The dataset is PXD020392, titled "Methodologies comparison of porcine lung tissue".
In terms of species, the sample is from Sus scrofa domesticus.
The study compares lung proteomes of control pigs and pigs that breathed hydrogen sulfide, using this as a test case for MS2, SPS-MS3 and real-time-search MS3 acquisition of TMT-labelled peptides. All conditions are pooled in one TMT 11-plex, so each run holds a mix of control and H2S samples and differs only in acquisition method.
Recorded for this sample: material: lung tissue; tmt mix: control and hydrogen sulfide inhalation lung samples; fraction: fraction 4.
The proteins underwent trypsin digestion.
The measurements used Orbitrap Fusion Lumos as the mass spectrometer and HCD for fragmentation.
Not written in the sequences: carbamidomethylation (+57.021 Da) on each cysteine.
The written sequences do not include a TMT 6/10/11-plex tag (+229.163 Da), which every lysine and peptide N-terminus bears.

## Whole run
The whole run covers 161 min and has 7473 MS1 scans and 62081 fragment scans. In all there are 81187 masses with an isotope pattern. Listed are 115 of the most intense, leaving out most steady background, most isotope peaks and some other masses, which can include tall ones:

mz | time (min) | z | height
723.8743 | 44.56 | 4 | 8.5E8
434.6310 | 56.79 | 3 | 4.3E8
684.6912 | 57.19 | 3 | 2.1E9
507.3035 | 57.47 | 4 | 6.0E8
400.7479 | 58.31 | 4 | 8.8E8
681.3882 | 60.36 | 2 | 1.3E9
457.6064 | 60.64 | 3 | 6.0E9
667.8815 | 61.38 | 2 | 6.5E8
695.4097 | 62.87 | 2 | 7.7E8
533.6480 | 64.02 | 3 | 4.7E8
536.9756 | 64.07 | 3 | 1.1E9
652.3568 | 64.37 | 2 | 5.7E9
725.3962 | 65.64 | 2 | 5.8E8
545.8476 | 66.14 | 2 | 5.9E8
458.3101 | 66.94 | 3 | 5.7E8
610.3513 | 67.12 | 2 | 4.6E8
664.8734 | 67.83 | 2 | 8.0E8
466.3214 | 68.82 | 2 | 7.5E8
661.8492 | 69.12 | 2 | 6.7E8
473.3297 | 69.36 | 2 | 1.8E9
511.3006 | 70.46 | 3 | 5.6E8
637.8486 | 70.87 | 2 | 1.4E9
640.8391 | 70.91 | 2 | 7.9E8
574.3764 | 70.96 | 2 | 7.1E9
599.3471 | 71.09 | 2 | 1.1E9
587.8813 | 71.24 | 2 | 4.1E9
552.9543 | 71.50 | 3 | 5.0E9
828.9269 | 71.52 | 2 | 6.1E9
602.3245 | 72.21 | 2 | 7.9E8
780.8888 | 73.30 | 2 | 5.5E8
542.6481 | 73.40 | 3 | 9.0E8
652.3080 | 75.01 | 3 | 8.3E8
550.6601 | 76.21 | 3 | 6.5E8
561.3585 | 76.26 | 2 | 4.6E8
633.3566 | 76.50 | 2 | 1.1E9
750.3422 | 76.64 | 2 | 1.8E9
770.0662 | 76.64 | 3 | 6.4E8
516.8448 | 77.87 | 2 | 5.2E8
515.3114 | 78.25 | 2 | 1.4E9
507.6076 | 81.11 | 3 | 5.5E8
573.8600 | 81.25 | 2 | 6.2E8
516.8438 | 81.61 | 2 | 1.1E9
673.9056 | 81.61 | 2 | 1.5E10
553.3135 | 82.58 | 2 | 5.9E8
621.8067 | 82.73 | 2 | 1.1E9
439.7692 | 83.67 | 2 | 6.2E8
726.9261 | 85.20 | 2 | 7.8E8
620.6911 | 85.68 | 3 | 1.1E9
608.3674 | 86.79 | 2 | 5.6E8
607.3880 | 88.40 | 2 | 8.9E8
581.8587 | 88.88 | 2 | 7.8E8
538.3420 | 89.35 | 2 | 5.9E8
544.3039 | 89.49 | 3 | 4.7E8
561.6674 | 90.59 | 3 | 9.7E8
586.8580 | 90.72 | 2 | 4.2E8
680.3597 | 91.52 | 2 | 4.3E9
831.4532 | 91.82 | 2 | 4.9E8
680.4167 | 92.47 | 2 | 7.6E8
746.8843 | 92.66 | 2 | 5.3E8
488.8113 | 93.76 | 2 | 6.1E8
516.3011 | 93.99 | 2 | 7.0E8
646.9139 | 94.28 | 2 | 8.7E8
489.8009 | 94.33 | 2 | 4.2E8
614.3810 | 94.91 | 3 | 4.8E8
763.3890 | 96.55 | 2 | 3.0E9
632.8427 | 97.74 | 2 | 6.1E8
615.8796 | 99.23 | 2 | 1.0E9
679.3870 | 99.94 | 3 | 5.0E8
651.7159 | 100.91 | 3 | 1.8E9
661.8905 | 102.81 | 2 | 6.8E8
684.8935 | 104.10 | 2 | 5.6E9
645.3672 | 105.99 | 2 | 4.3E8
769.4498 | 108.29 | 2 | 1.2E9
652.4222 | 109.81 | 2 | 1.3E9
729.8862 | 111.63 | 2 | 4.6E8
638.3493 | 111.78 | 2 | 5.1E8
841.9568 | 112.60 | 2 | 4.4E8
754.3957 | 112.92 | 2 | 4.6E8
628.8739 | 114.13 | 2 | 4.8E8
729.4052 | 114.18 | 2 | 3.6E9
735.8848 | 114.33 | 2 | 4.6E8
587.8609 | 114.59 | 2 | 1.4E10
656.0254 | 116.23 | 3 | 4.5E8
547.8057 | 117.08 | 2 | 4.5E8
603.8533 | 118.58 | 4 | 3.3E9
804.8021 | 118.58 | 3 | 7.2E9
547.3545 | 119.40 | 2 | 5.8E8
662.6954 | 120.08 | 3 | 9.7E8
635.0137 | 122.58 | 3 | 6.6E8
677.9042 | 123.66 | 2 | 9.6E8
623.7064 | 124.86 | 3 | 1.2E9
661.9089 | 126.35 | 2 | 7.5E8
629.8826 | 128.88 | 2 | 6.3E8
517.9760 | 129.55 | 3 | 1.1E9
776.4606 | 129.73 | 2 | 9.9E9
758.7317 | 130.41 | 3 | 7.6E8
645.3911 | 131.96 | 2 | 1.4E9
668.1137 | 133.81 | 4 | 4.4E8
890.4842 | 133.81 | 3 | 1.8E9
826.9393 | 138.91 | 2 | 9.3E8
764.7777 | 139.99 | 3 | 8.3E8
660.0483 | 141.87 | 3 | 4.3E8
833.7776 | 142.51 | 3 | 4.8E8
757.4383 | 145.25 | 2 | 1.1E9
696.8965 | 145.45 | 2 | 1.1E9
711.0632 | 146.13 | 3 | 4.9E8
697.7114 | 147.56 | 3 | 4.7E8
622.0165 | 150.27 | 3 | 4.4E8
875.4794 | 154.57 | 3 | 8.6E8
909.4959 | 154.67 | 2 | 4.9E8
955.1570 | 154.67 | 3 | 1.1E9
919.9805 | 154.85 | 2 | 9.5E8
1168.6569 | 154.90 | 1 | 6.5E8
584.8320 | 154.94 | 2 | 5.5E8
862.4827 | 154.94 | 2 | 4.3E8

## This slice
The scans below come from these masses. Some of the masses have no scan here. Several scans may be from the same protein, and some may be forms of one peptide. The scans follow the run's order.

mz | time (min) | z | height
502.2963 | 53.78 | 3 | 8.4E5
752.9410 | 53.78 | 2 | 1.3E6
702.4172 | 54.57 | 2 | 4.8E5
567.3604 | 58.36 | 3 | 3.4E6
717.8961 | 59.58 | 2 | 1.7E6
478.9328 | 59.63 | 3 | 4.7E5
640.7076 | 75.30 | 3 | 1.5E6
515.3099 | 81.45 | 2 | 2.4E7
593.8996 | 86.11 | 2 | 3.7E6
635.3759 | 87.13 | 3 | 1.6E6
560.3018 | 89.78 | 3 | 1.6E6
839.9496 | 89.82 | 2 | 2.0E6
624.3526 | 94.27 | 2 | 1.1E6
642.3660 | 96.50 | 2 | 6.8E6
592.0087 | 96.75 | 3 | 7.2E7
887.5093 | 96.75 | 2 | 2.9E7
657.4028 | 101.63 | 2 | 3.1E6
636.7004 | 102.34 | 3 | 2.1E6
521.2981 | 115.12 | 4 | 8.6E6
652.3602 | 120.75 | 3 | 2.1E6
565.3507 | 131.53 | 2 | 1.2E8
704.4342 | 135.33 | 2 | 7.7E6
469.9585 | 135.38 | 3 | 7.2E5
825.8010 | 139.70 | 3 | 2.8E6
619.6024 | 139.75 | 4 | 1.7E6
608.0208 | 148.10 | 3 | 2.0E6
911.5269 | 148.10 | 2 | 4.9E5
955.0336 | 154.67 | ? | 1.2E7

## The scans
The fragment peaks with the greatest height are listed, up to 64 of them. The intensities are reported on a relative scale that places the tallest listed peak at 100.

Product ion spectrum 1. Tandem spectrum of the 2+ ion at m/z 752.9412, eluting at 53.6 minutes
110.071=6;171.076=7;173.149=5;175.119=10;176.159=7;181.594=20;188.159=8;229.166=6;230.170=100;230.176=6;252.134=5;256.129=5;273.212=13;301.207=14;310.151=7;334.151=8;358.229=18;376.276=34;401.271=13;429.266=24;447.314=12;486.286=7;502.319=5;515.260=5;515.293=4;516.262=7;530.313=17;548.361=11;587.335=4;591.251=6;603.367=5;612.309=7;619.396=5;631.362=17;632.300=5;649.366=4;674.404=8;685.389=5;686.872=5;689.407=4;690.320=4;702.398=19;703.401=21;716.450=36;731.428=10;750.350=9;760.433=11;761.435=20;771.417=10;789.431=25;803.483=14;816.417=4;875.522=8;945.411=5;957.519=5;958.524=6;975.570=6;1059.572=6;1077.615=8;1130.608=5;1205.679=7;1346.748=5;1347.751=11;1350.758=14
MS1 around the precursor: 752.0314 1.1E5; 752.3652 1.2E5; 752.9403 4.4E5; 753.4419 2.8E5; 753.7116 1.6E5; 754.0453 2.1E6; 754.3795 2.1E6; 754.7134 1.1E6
Fragment matches:
230.170 → cleaved tag
716.450 → y5
376.276 → y1
789.431 → b7
429.266 → b3
761.435 → a7
702.398 → b6
358.229 → b2
530.313 → b4
631.362 → b5
301.207 → b1
803.483 → y6
401.271 → a3
273.212 → a1
447.314 → y2
548.361 → y3
771.417 → b7-18
674.404 → a6
975.570 → y8
958.524 → b9+i
603.367 → a5
256.129 → internal ASP
502.319 → a4
619.396 → y4
957.519 → b9
Suggested sequence: AGATTASPATAK (99%)
From: Treacle ribosome biogenesis factor 1 (TCOF1, A0A8D1DBA6)

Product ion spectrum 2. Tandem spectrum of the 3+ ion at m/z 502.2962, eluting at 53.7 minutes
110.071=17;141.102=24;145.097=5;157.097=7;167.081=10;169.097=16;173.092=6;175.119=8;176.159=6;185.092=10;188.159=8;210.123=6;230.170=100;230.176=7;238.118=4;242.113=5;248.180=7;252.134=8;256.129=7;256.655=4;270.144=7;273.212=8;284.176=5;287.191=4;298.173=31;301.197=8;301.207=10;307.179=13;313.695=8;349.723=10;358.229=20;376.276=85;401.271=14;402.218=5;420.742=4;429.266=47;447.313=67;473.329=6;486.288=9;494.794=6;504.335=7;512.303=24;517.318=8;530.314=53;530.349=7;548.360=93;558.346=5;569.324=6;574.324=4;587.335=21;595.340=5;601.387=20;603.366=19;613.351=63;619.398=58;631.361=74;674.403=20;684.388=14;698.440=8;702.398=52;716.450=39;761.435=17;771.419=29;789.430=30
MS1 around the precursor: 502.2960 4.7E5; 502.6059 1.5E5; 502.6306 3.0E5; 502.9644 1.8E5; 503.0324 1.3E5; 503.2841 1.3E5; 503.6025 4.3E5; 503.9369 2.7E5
Same neutral mass as scan 1, in a different charge state and at about the same time. The peaks in common include scan 1's b5, b6, b7, y1, y2, y3, y4 and y5.
Fragment matches:
230.170 → cleaved tag
548.360 → y3
376.276 → y1
631.361 → b5
447.313 → y2
613.351 → b5-18
619.398 → y4
530.314 → b4
702.398 → b6
429.266 → b3
716.450 → y5
789.430 → b7
771.419 → b7-18
512.303 → b4-18
141.102 → internal PA-28
601.387 → y4-18
674.403 → a6
358.229 → b2
603.366 → a5
761.435 → a7
169.097 → internal PA
684.388 → b6-18
401.271 → a3
167.081 → internal SP-18
349.723 → y5-18^2
301.207 → b1
185.092 → internal SP
252.134 → internal PAT-18
273.212 → a1
301.197 → y4-18^2
698.440 → y5-18
270.144 → internal PAT
256.129 → internal ASP
157.097 → internal SP-28
530.349 → y3-18
173.092 → internal AT
145.097 → internal AT-28
574.324 → y10^2
238.118 → internal ASP-18
Suggested sequence: AGATTASPATAK (99%)
From: Treacle ribosome biogenesis factor 1 (TCOF1, A0A8D1DBA6)

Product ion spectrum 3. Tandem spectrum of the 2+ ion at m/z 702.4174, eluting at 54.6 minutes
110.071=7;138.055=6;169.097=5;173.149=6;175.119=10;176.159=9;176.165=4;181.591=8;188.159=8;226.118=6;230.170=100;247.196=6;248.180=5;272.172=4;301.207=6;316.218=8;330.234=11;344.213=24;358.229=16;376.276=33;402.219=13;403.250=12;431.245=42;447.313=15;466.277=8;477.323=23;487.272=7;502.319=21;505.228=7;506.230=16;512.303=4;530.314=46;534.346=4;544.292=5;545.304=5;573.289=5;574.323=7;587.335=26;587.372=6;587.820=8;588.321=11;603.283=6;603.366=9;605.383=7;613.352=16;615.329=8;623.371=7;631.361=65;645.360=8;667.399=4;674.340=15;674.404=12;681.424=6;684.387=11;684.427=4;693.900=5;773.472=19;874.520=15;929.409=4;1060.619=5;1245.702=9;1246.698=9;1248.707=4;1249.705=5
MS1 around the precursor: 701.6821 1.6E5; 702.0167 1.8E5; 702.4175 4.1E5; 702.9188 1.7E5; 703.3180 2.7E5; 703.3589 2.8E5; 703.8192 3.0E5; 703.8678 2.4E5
Fragment matches:
230.170 → cleaved tag
631.361 → b4
530.314 → b3
431.245 → b2
376.276 → y1
344.213 → b1
477.323 → y2
502.319 → a3
773.472 → y5
613.352 → b4-18
874.520 → y6
403.250 → a2
684.387 → b5-18
603.366 → a4
316.218 → a1
605.383 → y3
226.118 → internal PQ
587.372 → y3-18
693.900 → precursor-17^2
169.097 → internal AP
1060.619 → y8
684.427 → y4-18
512.303 → b3-18
Suggested sequence: NSVTAPQTK (99%)
From: Treacle ribosome biogenesis factor 1 (TCOF1, A0A8D1DBA6)

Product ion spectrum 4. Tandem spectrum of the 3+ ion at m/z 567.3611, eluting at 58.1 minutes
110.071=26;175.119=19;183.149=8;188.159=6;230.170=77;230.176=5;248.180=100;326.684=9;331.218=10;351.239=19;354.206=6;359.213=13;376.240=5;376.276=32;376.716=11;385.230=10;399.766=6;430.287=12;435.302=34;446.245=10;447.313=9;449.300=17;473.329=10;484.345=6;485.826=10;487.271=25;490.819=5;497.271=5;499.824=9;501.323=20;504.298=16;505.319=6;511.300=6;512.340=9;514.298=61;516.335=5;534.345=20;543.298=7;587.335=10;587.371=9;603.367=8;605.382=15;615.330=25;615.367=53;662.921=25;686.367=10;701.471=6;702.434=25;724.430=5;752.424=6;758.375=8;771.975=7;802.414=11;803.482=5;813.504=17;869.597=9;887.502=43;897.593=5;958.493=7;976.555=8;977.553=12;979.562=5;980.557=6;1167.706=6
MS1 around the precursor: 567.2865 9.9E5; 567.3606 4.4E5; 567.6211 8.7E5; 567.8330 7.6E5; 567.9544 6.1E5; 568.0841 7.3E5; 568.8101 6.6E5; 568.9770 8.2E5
Fragment matches:
230.170 → cleaved tag
376.276 → y1
702.434 → y5
534.345 → y3
351.239 → b3^2
449.300 → b5^2
605.382 → y4
430.287 → y2-17
869.597 → a5
447.313 → y2
587.371 → y4-18
499.824 → b6^2
399.766 → b4^2
701.471 → b3
516.335 → y3-18
803.482 → y6
897.593 → b5
490.819 → b6-18^2
Suggested sequence: KGGPVTPASAK (99%)
From: Treacle ribosome biogenesis factor 1 (TCOF1, A0A8D1DBA6)

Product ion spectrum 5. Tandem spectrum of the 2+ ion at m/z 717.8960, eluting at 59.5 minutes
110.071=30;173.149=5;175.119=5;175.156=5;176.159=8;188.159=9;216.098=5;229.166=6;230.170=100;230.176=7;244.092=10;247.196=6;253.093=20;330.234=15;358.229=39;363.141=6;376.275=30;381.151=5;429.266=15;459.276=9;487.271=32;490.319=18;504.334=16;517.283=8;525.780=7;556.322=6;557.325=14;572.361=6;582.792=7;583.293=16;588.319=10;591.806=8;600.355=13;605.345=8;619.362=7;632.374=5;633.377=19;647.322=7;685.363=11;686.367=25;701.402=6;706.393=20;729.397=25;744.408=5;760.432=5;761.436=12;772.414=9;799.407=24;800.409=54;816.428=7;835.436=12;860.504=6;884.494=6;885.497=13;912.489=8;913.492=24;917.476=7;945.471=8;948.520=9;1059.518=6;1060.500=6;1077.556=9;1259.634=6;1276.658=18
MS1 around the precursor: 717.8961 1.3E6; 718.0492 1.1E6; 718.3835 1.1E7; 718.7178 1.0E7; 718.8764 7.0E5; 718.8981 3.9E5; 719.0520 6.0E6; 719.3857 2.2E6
Fragment matches:
230.170 → cleaved tag
358.229 → b1
487.271 → b2
376.275 → y1
729.397 → b4
799.407 → b5-17
706.393 → y4
490.319 → y2
330.234 → a1
600.355 → b3
835.436 → y5
1077.556 → y7
459.276 → a2
948.520 → y6
945.471 → b6
816.428 → b5
917.476 → a6
619.362 → y3
1059.518 → b7
701.402 → a4
572.361 → a3
Suggested sequence: QELESENK (99%)
From: Unconventional myosin-Vb (MYO5B, A0A8D1PTQ8)
Likely also present: QAQENLHDQVQEQK/3 at m/z 718.38, with b2 429.266, y2 504.334, b3 557.325, y3 633.377, b4 686.367, y4 761.436, b5 800.409, y5 860.504, b6 913.492

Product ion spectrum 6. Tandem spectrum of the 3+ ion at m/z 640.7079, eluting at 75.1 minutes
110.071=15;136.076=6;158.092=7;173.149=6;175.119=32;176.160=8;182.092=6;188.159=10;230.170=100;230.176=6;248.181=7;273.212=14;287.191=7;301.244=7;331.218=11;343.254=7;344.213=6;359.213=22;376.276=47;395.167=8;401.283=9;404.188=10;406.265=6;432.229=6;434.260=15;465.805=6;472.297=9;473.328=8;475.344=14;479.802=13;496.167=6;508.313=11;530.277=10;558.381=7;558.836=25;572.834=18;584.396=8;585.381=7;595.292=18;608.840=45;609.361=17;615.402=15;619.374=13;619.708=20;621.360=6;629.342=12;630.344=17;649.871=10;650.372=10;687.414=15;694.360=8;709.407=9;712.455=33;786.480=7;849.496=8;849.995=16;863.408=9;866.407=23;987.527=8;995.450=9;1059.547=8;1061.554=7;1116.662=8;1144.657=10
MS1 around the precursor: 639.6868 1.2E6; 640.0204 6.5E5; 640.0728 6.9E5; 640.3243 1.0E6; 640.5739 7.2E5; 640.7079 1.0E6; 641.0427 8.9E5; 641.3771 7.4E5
Fragment matches:
230.170 → cleaved tag
376.276 → y1
712.455 → y5-64
359.213 → b1
619.708 → precursor-64^3+i
572.834 → b6^2
615.402 → y4-64
475.344 → y2
619.374 → precursor-64^3
479.802 → b4^2
508.313 → b5^2
331.218 → a1
650.372 → b8^2+i
649.871 → b8^2
1144.657 → b6
1116.662 → a6
558.381 → y3-64
621.360 → b7^2
Suggested sequence: EKLEGEPGM[Oxidation]VK (98%)
From: Treacle ribosome biogenesis factor 1 (TCOF1, A0A8D1DBA6)

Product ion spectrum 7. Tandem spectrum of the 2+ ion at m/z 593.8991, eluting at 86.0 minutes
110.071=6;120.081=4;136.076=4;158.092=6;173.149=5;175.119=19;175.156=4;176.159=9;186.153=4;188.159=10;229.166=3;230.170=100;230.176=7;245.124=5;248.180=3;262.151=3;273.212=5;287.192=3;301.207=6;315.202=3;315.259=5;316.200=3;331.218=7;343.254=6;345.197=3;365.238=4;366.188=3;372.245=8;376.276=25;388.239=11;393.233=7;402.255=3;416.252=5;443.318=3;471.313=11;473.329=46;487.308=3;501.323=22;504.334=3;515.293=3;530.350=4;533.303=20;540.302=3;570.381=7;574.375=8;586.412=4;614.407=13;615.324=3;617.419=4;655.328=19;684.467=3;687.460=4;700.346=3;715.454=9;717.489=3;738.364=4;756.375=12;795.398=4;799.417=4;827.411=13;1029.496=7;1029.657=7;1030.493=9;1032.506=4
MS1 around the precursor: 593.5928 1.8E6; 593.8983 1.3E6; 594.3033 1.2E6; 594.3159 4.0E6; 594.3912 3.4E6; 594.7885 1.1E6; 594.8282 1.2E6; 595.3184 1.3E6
Fragment matches:
230.170 → cleaved tag
376.276 → y1
471.313 → b3
372.245 → b2
570.381 → b4
301.207 → b1
273.212 → a1
617.419 → y3
504.334 → y2
443.318 → a3
487.308 → y2-17
Suggested sequence: AAVVLQK (80%) / AAVVIQK (10%)
Leucine and isoleucine cannot be told apart here.
From: Unconventional myosin-Vb (MYO5B, A0A8D1PTQ8)
Likely also present: TGLITPK/2 at m/z 594.39, with b2 388.239, y2 473.329, b3 501.323, y3 574.375, b4 614.407, y4 687.460, b5 715.454

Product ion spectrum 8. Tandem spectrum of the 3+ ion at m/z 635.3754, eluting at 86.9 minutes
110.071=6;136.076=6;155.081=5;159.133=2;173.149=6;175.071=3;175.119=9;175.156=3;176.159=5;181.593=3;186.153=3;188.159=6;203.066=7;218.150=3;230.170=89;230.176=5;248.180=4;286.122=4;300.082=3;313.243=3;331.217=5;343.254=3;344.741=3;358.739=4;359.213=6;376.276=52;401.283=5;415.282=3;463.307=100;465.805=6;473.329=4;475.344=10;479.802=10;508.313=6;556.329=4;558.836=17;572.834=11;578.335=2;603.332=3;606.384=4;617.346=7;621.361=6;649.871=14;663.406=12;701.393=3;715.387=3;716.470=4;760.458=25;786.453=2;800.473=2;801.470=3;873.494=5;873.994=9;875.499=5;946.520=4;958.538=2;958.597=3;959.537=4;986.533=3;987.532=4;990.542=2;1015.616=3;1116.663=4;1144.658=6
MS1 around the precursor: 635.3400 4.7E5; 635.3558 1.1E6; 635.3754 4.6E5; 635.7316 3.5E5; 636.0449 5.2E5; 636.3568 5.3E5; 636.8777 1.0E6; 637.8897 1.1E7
Against scan 6, this peptide measures about 16.00 Da lighter. The peaks in common include scan 6's b4^2, b5^2, b6, b6^2, b7^2, b8^2, y1 and y2.
Fragment matches:
230.170 → cleaved tag
376.276 → y1
760.458 → y5
649.871 → b8^2
663.406 → y4
572.834 → b6^2
479.802 → b4^2
475.344 → y2
508.313 → b5^2
359.213 → b1
621.361 → b7^2
1144.658 → b6
331.217 → a1
606.384 → y3
1116.663 → a6
286.122 → internal PGM
358.739 → b2^2
946.520 → y7
716.470 → b2
1015.616 → b5
958.597 → b4
415.282 → b3^2
715.387 → b9^2
Suggested sequence: EKLEGEPGMVK (99%)
From: Treacle ribosome biogenesis factor 1 (TCOF1, A0A8D1DBA6)

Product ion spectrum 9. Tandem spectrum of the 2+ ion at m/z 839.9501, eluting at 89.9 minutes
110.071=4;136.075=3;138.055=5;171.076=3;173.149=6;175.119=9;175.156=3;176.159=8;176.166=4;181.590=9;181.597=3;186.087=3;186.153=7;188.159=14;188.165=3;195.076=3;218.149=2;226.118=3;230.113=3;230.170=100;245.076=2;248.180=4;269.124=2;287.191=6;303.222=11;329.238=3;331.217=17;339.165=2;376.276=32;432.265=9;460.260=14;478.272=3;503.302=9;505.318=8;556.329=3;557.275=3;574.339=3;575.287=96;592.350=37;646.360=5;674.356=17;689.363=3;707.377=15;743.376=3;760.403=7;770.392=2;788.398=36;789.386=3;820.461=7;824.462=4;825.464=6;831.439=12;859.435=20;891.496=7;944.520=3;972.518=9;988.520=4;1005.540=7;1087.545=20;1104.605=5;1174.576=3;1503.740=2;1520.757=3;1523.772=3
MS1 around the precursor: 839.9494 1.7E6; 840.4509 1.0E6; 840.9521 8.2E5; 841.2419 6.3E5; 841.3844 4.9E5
Fragment matches:
230.170 → cleaved tag
575.287 → b3
592.350 → y3
788.398 → b5
376.276 → y1
859.435 → b6
1087.545 → b8
331.217 → b1
674.356 → b4
707.377 → y4
460.260 → b2
831.439 → precursor-17^2
303.222 → a1
432.265 → a2
972.518 → b7
505.318 → y2
891.496 → y6
760.403 → a5
1005.540 → y7
820.461 → y5
1104.605 → y8
646.360 → a4
988.520 → y7-17
1174.576 → b9
574.339 → y3-18
689.363 → y4-18
186.087 → internal NA
557.275 → b3-18
944.520 → a7
770.392 → b5-18
245.076 → internal ED
Suggested sequence: TEDVNALDSEK (99%)
From: Ankyrin repeat domain 44 (ANKRD44, A0A8D1PF10)

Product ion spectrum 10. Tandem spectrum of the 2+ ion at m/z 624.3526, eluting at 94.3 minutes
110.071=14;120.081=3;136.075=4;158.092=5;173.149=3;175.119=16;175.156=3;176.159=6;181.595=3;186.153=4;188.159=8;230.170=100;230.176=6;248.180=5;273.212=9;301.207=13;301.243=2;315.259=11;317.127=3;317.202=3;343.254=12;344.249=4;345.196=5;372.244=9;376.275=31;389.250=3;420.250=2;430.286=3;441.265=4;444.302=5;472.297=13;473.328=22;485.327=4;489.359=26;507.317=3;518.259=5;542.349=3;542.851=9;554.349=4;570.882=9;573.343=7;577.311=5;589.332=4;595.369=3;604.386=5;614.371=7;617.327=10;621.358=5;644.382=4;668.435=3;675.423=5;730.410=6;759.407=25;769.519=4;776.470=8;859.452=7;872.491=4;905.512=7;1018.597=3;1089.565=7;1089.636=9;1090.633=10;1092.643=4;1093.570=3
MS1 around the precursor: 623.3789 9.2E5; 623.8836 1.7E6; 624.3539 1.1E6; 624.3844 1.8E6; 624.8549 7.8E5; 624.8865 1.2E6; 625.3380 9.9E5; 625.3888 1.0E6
Fragment matches:
230.170 → cleaved tag
175.119 → y1
301.207 → b1
617.327 → b4
273.212 → a1
859.452 → b6
730.410 → b5
518.259 → b3
158.092 → y1-17
589.332 → a4
389.250 → y3
Suggested sequence: ACGVLETIR (90%)
From: Unconventional myosin-Vb (MYO5B, A0A8D1PTQ8)

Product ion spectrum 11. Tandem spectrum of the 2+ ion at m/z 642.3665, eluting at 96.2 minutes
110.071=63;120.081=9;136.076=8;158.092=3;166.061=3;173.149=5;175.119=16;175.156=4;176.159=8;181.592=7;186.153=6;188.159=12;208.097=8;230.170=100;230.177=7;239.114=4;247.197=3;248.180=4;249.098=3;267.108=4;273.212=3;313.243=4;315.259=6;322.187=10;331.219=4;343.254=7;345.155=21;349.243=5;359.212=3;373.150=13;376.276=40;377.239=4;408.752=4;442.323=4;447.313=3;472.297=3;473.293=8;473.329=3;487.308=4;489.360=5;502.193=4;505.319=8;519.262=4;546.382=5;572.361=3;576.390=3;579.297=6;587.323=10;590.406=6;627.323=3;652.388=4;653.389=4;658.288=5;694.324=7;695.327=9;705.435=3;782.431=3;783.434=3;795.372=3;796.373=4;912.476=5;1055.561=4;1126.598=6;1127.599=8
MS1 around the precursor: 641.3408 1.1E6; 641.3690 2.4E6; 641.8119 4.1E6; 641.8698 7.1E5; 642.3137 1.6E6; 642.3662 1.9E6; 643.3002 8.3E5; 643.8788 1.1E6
Fragment matches:
230.170 → cleaved tag
376.276 → y1
120.081 → Imm-F
694.324 → b4
590.406 → y3
579.297 → b3
349.243 → a1
489.360 → y2
377.239 → b1
705.435 → y4
795.372 → b5
Suggested sequence: FSDDTLK (65%)
From: Alpha-1,3-mannosyl-glycoprotein 4-beta-N-acetylglucosaminyltransferase A (MGAT4A, A0A0B8RVQ1), if the peptide is right

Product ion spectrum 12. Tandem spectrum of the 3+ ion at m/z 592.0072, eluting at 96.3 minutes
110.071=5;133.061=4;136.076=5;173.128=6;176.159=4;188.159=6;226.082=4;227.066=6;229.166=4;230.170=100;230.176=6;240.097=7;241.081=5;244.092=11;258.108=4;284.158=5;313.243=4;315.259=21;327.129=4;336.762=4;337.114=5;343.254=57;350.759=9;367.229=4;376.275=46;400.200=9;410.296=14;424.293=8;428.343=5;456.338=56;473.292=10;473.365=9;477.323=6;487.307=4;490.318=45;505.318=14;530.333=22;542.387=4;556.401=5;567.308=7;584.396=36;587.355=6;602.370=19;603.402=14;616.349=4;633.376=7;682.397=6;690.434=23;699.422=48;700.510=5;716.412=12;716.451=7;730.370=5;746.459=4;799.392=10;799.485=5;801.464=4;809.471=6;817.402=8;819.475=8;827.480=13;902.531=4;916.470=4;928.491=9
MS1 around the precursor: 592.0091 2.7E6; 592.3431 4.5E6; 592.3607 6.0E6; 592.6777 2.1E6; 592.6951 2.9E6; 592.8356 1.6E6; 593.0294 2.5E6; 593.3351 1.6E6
Fragment matches:
230.170 → cleaved tag
343.254 → b1
456.338 → b2
699.422 → b4
376.275 → y1
490.318 → y2
584.396 → b3
690.434 → y4
315.259 → a1
603.402 → y3
827.480 → b5
244.092 → internal QD
473.292 → y2-17
819.475 → y5
240.097 → internal QE-18
682.397 → b4-17
809.471 → b5-18
556.401 → a3
428.343 → a2
799.485 → a5
801.464 → y5-18
258.108 → internal QE
Suggested sequence: IIQDQQESLNK (99%)
From: Kelch like family member 23 (SSB, A0A8D1RS28)
Likely also present: HAEYSVILQEK/3 at m/z 592.34, with y2 505.318, b3 567.308, y3 633.376, b4 730.370, y4 746.459, b5 817.402, b6 916.470

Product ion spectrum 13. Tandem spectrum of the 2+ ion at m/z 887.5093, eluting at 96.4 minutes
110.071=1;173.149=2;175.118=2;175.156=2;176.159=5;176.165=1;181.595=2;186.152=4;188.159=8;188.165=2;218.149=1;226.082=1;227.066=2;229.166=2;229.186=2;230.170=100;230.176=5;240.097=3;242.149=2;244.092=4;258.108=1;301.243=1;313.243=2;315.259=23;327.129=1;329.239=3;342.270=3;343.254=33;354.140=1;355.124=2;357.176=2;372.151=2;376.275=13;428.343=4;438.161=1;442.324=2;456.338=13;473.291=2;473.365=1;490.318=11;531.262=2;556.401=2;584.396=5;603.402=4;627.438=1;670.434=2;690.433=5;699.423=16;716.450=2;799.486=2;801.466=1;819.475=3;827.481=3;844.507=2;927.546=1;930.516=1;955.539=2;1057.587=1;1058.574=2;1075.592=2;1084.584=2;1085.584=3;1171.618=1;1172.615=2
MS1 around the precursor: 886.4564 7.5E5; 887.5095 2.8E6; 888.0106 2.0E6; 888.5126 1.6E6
The same neutral mass as scan 12, in a different charge state and at about the same time. Recurring here: scan 12's b3, b4, b5, y1, y2, y3, y4 and y5.
Fragment matches:
230.170 → cleaved tag
343.254 → b1
315.259 → a1
699.423 → b4
376.275 → y1
456.338 → b2
490.318 → y2
584.396 → b3
690.433 → y4
244.092 → internal QD
428.343 → a2
603.402 → y3
827.481 → b5
819.475 → y5
240.097 → internal QE-18
242.149 → internal IQ
372.151 → internal QDQ
955.539 → b6
1172.615 → y8-18
357.176 → internal IQD
799.486 → a5
1084.584 → b7
1058.574 → y7-17
556.401 → a3
1075.592 → y7
473.291 → y2-17
927.546 → a6
801.466 → y5-18
1057.587 → y7-18
258.108 → internal QE
930.516 → y6-17
1171.618 → b8
Suggested sequence: IIQDQQESLNK (99%)
From: Kelch like family member 23 (SSB, A0A8D1RS28)

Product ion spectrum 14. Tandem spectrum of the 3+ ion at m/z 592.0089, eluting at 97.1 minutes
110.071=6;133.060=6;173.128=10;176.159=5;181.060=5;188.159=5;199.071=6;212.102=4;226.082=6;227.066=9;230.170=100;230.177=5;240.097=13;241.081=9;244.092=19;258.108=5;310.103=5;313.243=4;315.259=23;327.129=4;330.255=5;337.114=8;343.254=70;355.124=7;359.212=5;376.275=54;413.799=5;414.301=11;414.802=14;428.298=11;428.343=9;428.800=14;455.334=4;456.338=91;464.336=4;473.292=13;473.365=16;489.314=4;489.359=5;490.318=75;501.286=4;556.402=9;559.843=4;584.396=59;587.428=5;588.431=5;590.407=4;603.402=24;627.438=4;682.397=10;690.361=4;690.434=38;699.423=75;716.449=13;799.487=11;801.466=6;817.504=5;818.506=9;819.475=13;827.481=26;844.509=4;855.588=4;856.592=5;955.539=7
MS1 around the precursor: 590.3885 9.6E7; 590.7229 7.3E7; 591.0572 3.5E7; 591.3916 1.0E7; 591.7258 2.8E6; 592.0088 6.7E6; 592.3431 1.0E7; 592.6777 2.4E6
The same neutral mass as scan 13, in a different charge state. The peaks in common include that scan's b4, b5, b6, y1, y2, y3, y4 and y5.
Fragment matches:
230.170 → cleaved tag
456.338 → b2
490.318 → y2
699.423 → b4
343.254 → b1
584.396 → b3
376.275 → y1
690.434 → y4
827.481 → b5
603.402 → y3
315.259 → a1
244.092 → internal QD
473.292 → y2-17
240.097 → internal QE-18
819.475 → y5
799.487 → a5
682.397 → b4-17
428.343 → a2
556.402 → a3
955.539 → b6
801.466 → y5-18
258.108 → internal QE
Suggested sequence: IIQDQQESLNK (99%)
From: Kelch like family member 23 (SSB, A0A8D1RS28)

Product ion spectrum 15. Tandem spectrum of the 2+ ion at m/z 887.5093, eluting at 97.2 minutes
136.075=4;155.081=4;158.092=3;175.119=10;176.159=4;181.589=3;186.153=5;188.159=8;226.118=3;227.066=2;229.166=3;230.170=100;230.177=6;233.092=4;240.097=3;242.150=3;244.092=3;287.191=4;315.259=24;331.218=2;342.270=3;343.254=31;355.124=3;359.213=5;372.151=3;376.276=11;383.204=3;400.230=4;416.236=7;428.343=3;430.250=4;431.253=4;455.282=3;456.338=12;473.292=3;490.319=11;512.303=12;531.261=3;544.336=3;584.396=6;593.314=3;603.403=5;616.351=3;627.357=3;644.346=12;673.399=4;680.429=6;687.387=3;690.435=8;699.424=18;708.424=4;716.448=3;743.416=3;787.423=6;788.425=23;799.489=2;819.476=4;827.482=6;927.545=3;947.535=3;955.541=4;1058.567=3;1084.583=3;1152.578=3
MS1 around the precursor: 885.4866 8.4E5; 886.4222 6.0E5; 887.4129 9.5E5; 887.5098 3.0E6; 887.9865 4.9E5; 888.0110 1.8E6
Same precursor as scan 13. Recurring here: that scan's b5, b6, b7, y1, y2, y3, y4 and y5.
Fragment matches:
230.170 → cleaved tag
343.254 → b1
315.259 → a1
699.424 → b4
456.338 → b2
376.276 → y1
490.319 → y2
690.435 → y4
584.396 → b3
827.482 → b5
603.403 → y3
955.541 → b6
819.476 → y5
1084.583 → b7
473.292 → y2-17
947.535 → y6
1058.567 → y7-17
927.545 → a6
428.343 → a2
372.151 → internal QDQ
799.489 → a5
Suggested sequence: IIQDQQESLNK (99%)
From: Kelch like family member 23 (SSB, A0A8D1RS28)

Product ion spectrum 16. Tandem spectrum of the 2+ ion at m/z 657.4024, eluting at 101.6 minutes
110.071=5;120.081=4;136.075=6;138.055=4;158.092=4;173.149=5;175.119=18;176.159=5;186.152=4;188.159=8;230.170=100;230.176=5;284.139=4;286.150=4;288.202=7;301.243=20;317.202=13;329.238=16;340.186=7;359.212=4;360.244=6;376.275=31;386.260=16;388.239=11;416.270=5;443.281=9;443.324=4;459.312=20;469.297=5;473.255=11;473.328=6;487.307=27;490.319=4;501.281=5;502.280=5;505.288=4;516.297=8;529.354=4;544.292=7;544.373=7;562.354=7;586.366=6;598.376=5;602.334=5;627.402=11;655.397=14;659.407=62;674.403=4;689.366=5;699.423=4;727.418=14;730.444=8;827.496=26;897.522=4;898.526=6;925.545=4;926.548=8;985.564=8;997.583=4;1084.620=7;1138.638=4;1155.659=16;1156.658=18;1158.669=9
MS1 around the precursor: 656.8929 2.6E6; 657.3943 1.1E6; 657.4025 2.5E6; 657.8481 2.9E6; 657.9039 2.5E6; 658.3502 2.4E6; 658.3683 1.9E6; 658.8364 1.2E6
Fragment matches:
230.170 → cleaved tag
659.407 → y3
376.275 → y1
487.307 → b3
827.496 → y5
459.312 → a3
301.243 → a1
386.260 → b2
329.238 → b1
655.397 → b5
627.402 → a5
730.444 → y4
985.564 → y7
562.354 → y2
469.297 → b3-18
Suggested sequence: VGTPAPWK (99%)
From: Treacle ribosome biogenesis factor 1 (TCOF1, A0A8D1DBA6)
Likely also present: SAPLEIGLQR/2 at m/z 656.89, with y1 175.119, b2 388.239, y5 586.366, b4 598.376, b5 727.418, b7 897.522, y8 925.545

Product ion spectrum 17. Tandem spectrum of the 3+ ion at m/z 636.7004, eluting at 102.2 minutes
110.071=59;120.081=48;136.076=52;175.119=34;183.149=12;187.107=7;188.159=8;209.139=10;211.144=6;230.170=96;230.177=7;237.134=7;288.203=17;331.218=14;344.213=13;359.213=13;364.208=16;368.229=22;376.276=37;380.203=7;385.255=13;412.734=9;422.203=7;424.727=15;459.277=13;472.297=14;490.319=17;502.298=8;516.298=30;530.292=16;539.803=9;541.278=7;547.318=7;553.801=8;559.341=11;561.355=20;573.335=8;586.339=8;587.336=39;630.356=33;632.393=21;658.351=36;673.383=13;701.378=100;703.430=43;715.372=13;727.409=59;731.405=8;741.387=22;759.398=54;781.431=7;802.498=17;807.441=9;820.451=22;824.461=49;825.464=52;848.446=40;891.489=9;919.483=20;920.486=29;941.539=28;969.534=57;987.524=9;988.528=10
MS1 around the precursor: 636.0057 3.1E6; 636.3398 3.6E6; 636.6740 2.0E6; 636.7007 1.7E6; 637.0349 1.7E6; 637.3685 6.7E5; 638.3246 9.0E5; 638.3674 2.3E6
Fragment matches:
701.378 → b11-17^2
230.170 → cleaved tag
110.071 → Imm-H
969.534 → b6
759.398 → b4
703.430 → y5
376.276 → y1
658.351 → b3
630.356 → a3
941.539 → a6
741.387 → b4-18
632.393 → y4
561.355 → y3
490.319 → y2
802.498 → y6
530.292 → b2
344.213 → b1
553.801 → b7^2
502.298 → a2
731.405 → a4
Suggested sequence: NWQTPLHVAAANK (99%)
From: Ankyrin repeat domain 44 (ANKRD44, A0A8D1PF10)
Likely also present: TQGANFAYPPGSTPIR/3 at m/z 636.01, with y1 175.119, y2 288.203, y3 385.255, b2 459.277, b3 516.298, y5 573.335, b4 587.336, y7 727.409, y8 824.461, b6 848.446, b7 919.483, y9 987.524

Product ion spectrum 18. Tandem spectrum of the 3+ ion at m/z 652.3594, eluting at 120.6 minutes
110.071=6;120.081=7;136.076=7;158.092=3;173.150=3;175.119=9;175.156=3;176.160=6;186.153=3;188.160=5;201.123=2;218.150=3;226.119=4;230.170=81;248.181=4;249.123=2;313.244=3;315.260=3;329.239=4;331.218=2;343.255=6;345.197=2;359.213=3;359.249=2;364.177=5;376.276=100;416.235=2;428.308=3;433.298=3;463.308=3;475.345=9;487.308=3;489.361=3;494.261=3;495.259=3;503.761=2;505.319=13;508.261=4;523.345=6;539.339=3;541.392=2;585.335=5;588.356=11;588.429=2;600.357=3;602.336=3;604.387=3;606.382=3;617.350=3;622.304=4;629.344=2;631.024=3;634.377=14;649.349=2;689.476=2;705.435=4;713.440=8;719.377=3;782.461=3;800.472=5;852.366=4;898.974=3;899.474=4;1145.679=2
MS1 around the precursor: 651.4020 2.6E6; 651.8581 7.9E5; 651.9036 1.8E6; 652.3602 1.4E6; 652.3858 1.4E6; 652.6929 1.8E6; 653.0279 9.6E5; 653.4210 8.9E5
Fragment matches:
376.276 → y1
230.170 → cleaved tag
475.345 → y2
136.076 → Imm-Y
508.261 → b2
622.304 → b3
602.336 → y8-17^2
588.429 → y3
689.476 → y4
503.761 → b6^2
359.249 → y1-17
Suggested sequence: YDNLRDEMTLVK (99%)
From: Unconventional myosin-Vb (MYO5B, A0A8D1PTQ8)

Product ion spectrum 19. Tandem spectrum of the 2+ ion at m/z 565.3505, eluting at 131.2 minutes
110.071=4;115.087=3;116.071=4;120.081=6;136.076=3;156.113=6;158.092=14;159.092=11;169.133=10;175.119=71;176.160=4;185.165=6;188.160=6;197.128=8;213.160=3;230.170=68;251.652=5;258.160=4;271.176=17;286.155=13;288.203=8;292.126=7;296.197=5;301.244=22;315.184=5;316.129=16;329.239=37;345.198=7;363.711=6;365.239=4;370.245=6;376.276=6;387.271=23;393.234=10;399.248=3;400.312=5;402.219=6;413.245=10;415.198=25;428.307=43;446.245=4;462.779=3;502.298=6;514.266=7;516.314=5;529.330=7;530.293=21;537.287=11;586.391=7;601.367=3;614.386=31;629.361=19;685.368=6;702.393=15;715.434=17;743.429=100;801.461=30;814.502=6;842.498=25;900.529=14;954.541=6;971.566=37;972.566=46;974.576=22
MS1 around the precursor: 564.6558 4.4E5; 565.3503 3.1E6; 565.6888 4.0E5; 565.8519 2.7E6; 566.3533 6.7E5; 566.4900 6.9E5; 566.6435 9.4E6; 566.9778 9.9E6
Fragment matches:
743.429 → b4
175.119 → y1
230.170 → cleaved tag
428.307 → b2
329.239 → b1
614.386 → b3
801.461 → y6
415.198 → internal VWE
842.498 → b5
387.271 → y3
301.244 → a1
271.176 → y2-17
715.434 → a4
316.129 → internal WE
702.393 → y5
158.092 → y1-17
286.155 → internal VW
159.092 → Imm-W
288.203 → y2
514.266 → internal VWEV
586.391 → a3
814.502 → a5
685.368 → y5-17
370.245 → y3-17
185.165 → internal VL-28
516.314 → y4
400.312 → a2
258.160 → internal VW-28
213.160 → internal VL
Suggested sequence: VVWEVLR (99%)
From: Kelch like family member 23 (SSB, A0A8D1RS28)

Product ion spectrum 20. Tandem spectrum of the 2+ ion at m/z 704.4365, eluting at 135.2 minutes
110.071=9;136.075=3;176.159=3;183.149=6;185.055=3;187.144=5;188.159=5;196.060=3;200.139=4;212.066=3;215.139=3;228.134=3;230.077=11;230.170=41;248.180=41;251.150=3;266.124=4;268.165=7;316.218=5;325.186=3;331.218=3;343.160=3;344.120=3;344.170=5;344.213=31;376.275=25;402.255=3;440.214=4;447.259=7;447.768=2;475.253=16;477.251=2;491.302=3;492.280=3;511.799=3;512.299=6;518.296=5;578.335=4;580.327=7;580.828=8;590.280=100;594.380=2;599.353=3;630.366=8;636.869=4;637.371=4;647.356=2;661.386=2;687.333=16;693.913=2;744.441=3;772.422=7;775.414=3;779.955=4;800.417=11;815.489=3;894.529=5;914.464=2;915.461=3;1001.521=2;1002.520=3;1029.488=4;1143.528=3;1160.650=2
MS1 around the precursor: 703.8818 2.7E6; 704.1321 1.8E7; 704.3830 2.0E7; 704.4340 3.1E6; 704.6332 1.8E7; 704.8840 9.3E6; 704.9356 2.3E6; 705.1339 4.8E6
Fragment matches:
230.170 → cleaved tag
376.275 → y1
630.366 → b4
402.255 → b2
331.218 → b1
594.380 → y3
Suggested sequence: TALDLAAFK (90%)
From: Ankyrin repeat domain 44 (ANKRD44, A0A8D1PF10)

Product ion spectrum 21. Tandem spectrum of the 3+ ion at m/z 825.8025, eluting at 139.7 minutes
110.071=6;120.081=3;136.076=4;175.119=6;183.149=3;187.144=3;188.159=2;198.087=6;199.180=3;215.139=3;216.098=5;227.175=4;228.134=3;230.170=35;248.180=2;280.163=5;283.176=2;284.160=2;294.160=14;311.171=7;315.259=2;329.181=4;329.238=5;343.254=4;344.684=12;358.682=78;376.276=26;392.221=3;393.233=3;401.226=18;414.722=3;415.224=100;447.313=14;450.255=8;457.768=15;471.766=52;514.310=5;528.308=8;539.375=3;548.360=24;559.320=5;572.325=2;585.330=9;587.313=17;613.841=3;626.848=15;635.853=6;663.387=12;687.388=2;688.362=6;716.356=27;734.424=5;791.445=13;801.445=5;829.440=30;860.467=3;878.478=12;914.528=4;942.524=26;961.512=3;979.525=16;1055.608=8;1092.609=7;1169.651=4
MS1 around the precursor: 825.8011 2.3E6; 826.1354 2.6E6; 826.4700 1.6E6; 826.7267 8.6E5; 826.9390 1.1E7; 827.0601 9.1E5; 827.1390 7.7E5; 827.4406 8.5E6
Fragment matches:
415.224 → b5^2
358.682 → b4^2
471.766 → b6^2
230.170 → cleaved tag
829.440 → b5
716.356 → b4
376.276 → y1
942.524 → b6
548.360 → y3
587.313 → b3
979.525 → y8
626.848 → b9-18^2
294.160 → b3^2
447.313 → y2
791.445 → y6
878.478 → y7
663.387 → y4
585.330 → b8^2
528.308 → b7^2
1055.608 → b7
450.255 → b2
1092.609 → y9
311.171 → internal INT-18
110.071 → Imm-H
198.087 → internal NT-18
635.853 → b9^2
688.362 → a4
216.098 → internal NT
801.445 → a5
734.424 → y5
559.320 → a3
329.181 → internal INT
914.528 → a6
136.076 → Imm-Y
1169.651 → b8
227.175 → internal LL
199.180 → internal LL-28
187.144 → internal TL-28
215.139 → internal TL
961.512 → y8-18
393.233 → b1
228.134 → internal IN
860.467 → y7-18
Suggested sequence: YGHELLINTLITSGADTAK (99%)
From: Ankyrin repeat domain 44 (ANKRD44, A0A8D1PF10)

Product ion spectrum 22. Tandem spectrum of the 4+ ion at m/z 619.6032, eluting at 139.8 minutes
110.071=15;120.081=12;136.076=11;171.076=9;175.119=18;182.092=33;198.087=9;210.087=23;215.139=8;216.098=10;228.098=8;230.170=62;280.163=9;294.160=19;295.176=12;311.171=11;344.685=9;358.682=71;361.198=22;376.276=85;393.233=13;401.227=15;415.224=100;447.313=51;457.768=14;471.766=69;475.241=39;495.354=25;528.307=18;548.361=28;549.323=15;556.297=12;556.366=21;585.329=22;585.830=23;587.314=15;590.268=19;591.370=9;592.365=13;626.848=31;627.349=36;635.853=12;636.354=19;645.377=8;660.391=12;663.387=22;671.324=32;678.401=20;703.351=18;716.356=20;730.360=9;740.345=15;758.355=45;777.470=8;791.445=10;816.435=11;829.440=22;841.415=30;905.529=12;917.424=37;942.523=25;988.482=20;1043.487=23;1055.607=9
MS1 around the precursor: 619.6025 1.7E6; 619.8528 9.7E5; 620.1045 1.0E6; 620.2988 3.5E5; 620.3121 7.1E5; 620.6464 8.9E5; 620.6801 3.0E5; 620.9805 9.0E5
Same neutral mass as scan 21, at another charge and at about the same time. Recurring here: scan 21's b7^2, b8^2, b9^2, y1, y2, y3, y4 and y6.
Fragment matches:
415.224 → b5^2
376.276 → y1
358.682 → b4^2
471.766 → b6^2
230.170 → cleaved tag
447.313 → y2
627.349 → b9-18^2+i
626.848 → b9-18^2
548.361 → y3
942.523 → b6
585.830 → b8^2+i
829.440 → b5
663.387 → y4
585.329 → b8^2
716.356 → b4
294.160 → b3^2
528.307 → b7^2
587.314 → b3
110.071 → Imm-H
393.233 → b1
635.853 → b9^2
136.076 → Imm-Y
216.098 → internal NT
791.445 → y6
198.087 → internal NT-18
1055.607 → b7
215.139 → internal TL
645.377 → y4-18
Suggested sequence: YGHELLINTLITSGADTAK (99%)
From: Ankyrin repeat domain 44 (ANKRD44, A0A8D1PF10)

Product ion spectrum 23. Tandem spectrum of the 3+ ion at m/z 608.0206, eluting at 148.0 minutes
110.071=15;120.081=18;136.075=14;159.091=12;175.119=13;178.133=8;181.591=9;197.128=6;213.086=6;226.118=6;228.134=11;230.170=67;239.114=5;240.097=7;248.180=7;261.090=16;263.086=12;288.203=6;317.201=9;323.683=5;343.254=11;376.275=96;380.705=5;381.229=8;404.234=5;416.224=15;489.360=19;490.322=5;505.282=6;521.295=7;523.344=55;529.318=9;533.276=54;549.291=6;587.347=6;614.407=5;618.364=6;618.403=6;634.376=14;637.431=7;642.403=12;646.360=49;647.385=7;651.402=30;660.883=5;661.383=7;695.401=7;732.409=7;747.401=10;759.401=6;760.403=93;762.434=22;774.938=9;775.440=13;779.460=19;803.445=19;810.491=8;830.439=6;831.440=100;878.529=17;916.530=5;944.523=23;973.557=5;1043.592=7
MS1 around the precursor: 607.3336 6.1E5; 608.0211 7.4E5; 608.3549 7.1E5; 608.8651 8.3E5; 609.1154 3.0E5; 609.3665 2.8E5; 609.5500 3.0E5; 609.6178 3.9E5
Fragment matches:
831.440 → b6
376.275 → y1
760.403 → b5
230.170 → cleaved tag
523.344 → y2
533.276 → b3
646.360 → b4
651.402 → y3
944.523 → b7
762.434 → y4-17
779.460 → y4
803.445 → a6
120.081 → Imm-F
878.529 → y5
634.376 → y3-17
228.134 → internal LN
317.201 → b1
732.409 → a5
1043.592 → b8
618.364 → a4
505.282 → a3
404.234 → b2
916.530 → a7
Suggested sequence: SSELNAIVQQFK (99%)
From: Alpha-1,3-mannosyl-glycoprotein 4-beta-N-acetylglucosaminyltransferase A (MGAT4A, A0A0B8RVQ1)

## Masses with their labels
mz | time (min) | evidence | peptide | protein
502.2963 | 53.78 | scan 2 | AGATTASPATAK | TCOF1
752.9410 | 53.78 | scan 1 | AGATTASPATAK | TCOF1
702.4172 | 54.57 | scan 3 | NSVTAPQTK | TCOF1
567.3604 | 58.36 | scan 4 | KGGPVTPASAK | TCOF1
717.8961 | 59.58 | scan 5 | QELESENK | MYO5B
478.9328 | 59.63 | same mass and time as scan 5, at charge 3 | QELESENK | MYO5B
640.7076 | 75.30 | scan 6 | EKLEGEPGM[Oxidation]VK | TCOF1
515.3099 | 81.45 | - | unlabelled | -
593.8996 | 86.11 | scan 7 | AAVVLQK (I or L uncertain) | MYO5B
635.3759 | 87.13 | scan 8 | EKLEGEPGMVK | TCOF1
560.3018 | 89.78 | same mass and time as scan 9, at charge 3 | TEDVNALDSEK | ANKRD44
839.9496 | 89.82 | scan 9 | TEDVNALDSEK | ANKRD44
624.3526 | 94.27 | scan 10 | ACGVLETIR | MYO5B
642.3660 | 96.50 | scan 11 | FSDDTLK (uncertain) | MGAT4A, if the peptide is right
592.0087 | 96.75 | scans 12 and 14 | IIQDQQESLNK | SSB
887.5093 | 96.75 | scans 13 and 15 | IIQDQQESLNK | SSB
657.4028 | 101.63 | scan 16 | VGTPAPWK | TCOF1
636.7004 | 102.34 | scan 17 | NWQTPLHVAAANK | ANKRD44
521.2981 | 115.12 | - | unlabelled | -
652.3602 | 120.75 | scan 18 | YDNLRDEMTLVK | MYO5B
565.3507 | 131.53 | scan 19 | VVWEVLR | SSB
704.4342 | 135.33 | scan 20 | TALDLAAFK | ANKRD44
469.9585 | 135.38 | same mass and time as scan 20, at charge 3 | TALDLAAFK | ANKRD44
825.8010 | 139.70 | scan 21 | YGHELLINTLITSGADTAK | ANKRD44
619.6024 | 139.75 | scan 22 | YGHELLINTLITSGADTAK | ANKRD44
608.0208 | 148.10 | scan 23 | SSELNAIVQQFK | MGAT4A
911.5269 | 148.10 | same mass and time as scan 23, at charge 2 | SSELNAIVQQFK | MGAT4A
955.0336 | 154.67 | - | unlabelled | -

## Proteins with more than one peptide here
- Scans 1, 2, 3, 4, 6, 8 and 16: 5 peptides of Treacle ribosome biogenesis factor 1 (TCOF1, A0A8D1DBA6). These scans cover residues 564-574, 580-599, 631-639 and 1336-1346 of its 1400 residues.
- Scans 5, 7, 10 and 18: 4 peptides of Unconventional myosin-Vb (MYO5B, A0A8D1PTQ8). These scans cover residues 714-722, 849-855, 1116-1127 and 1238-1245 of its 1857 residues.
- Scans 9, 17, 20, 21 and 22: 4 peptides of Ankyrin repeat domain 44 (ANKRD44, A0A8D1PF10). These scans cover residues 31-41, 106-118, 349-367 and 620-628 of its 1074 residues.
- Scans 12, 13, 14, 15 and 19: 2 peptides of Kelch like family member 23 (SSB, A0A8D1RS28). These scans cover residues 347-353 and 364-374 of its 448 residues.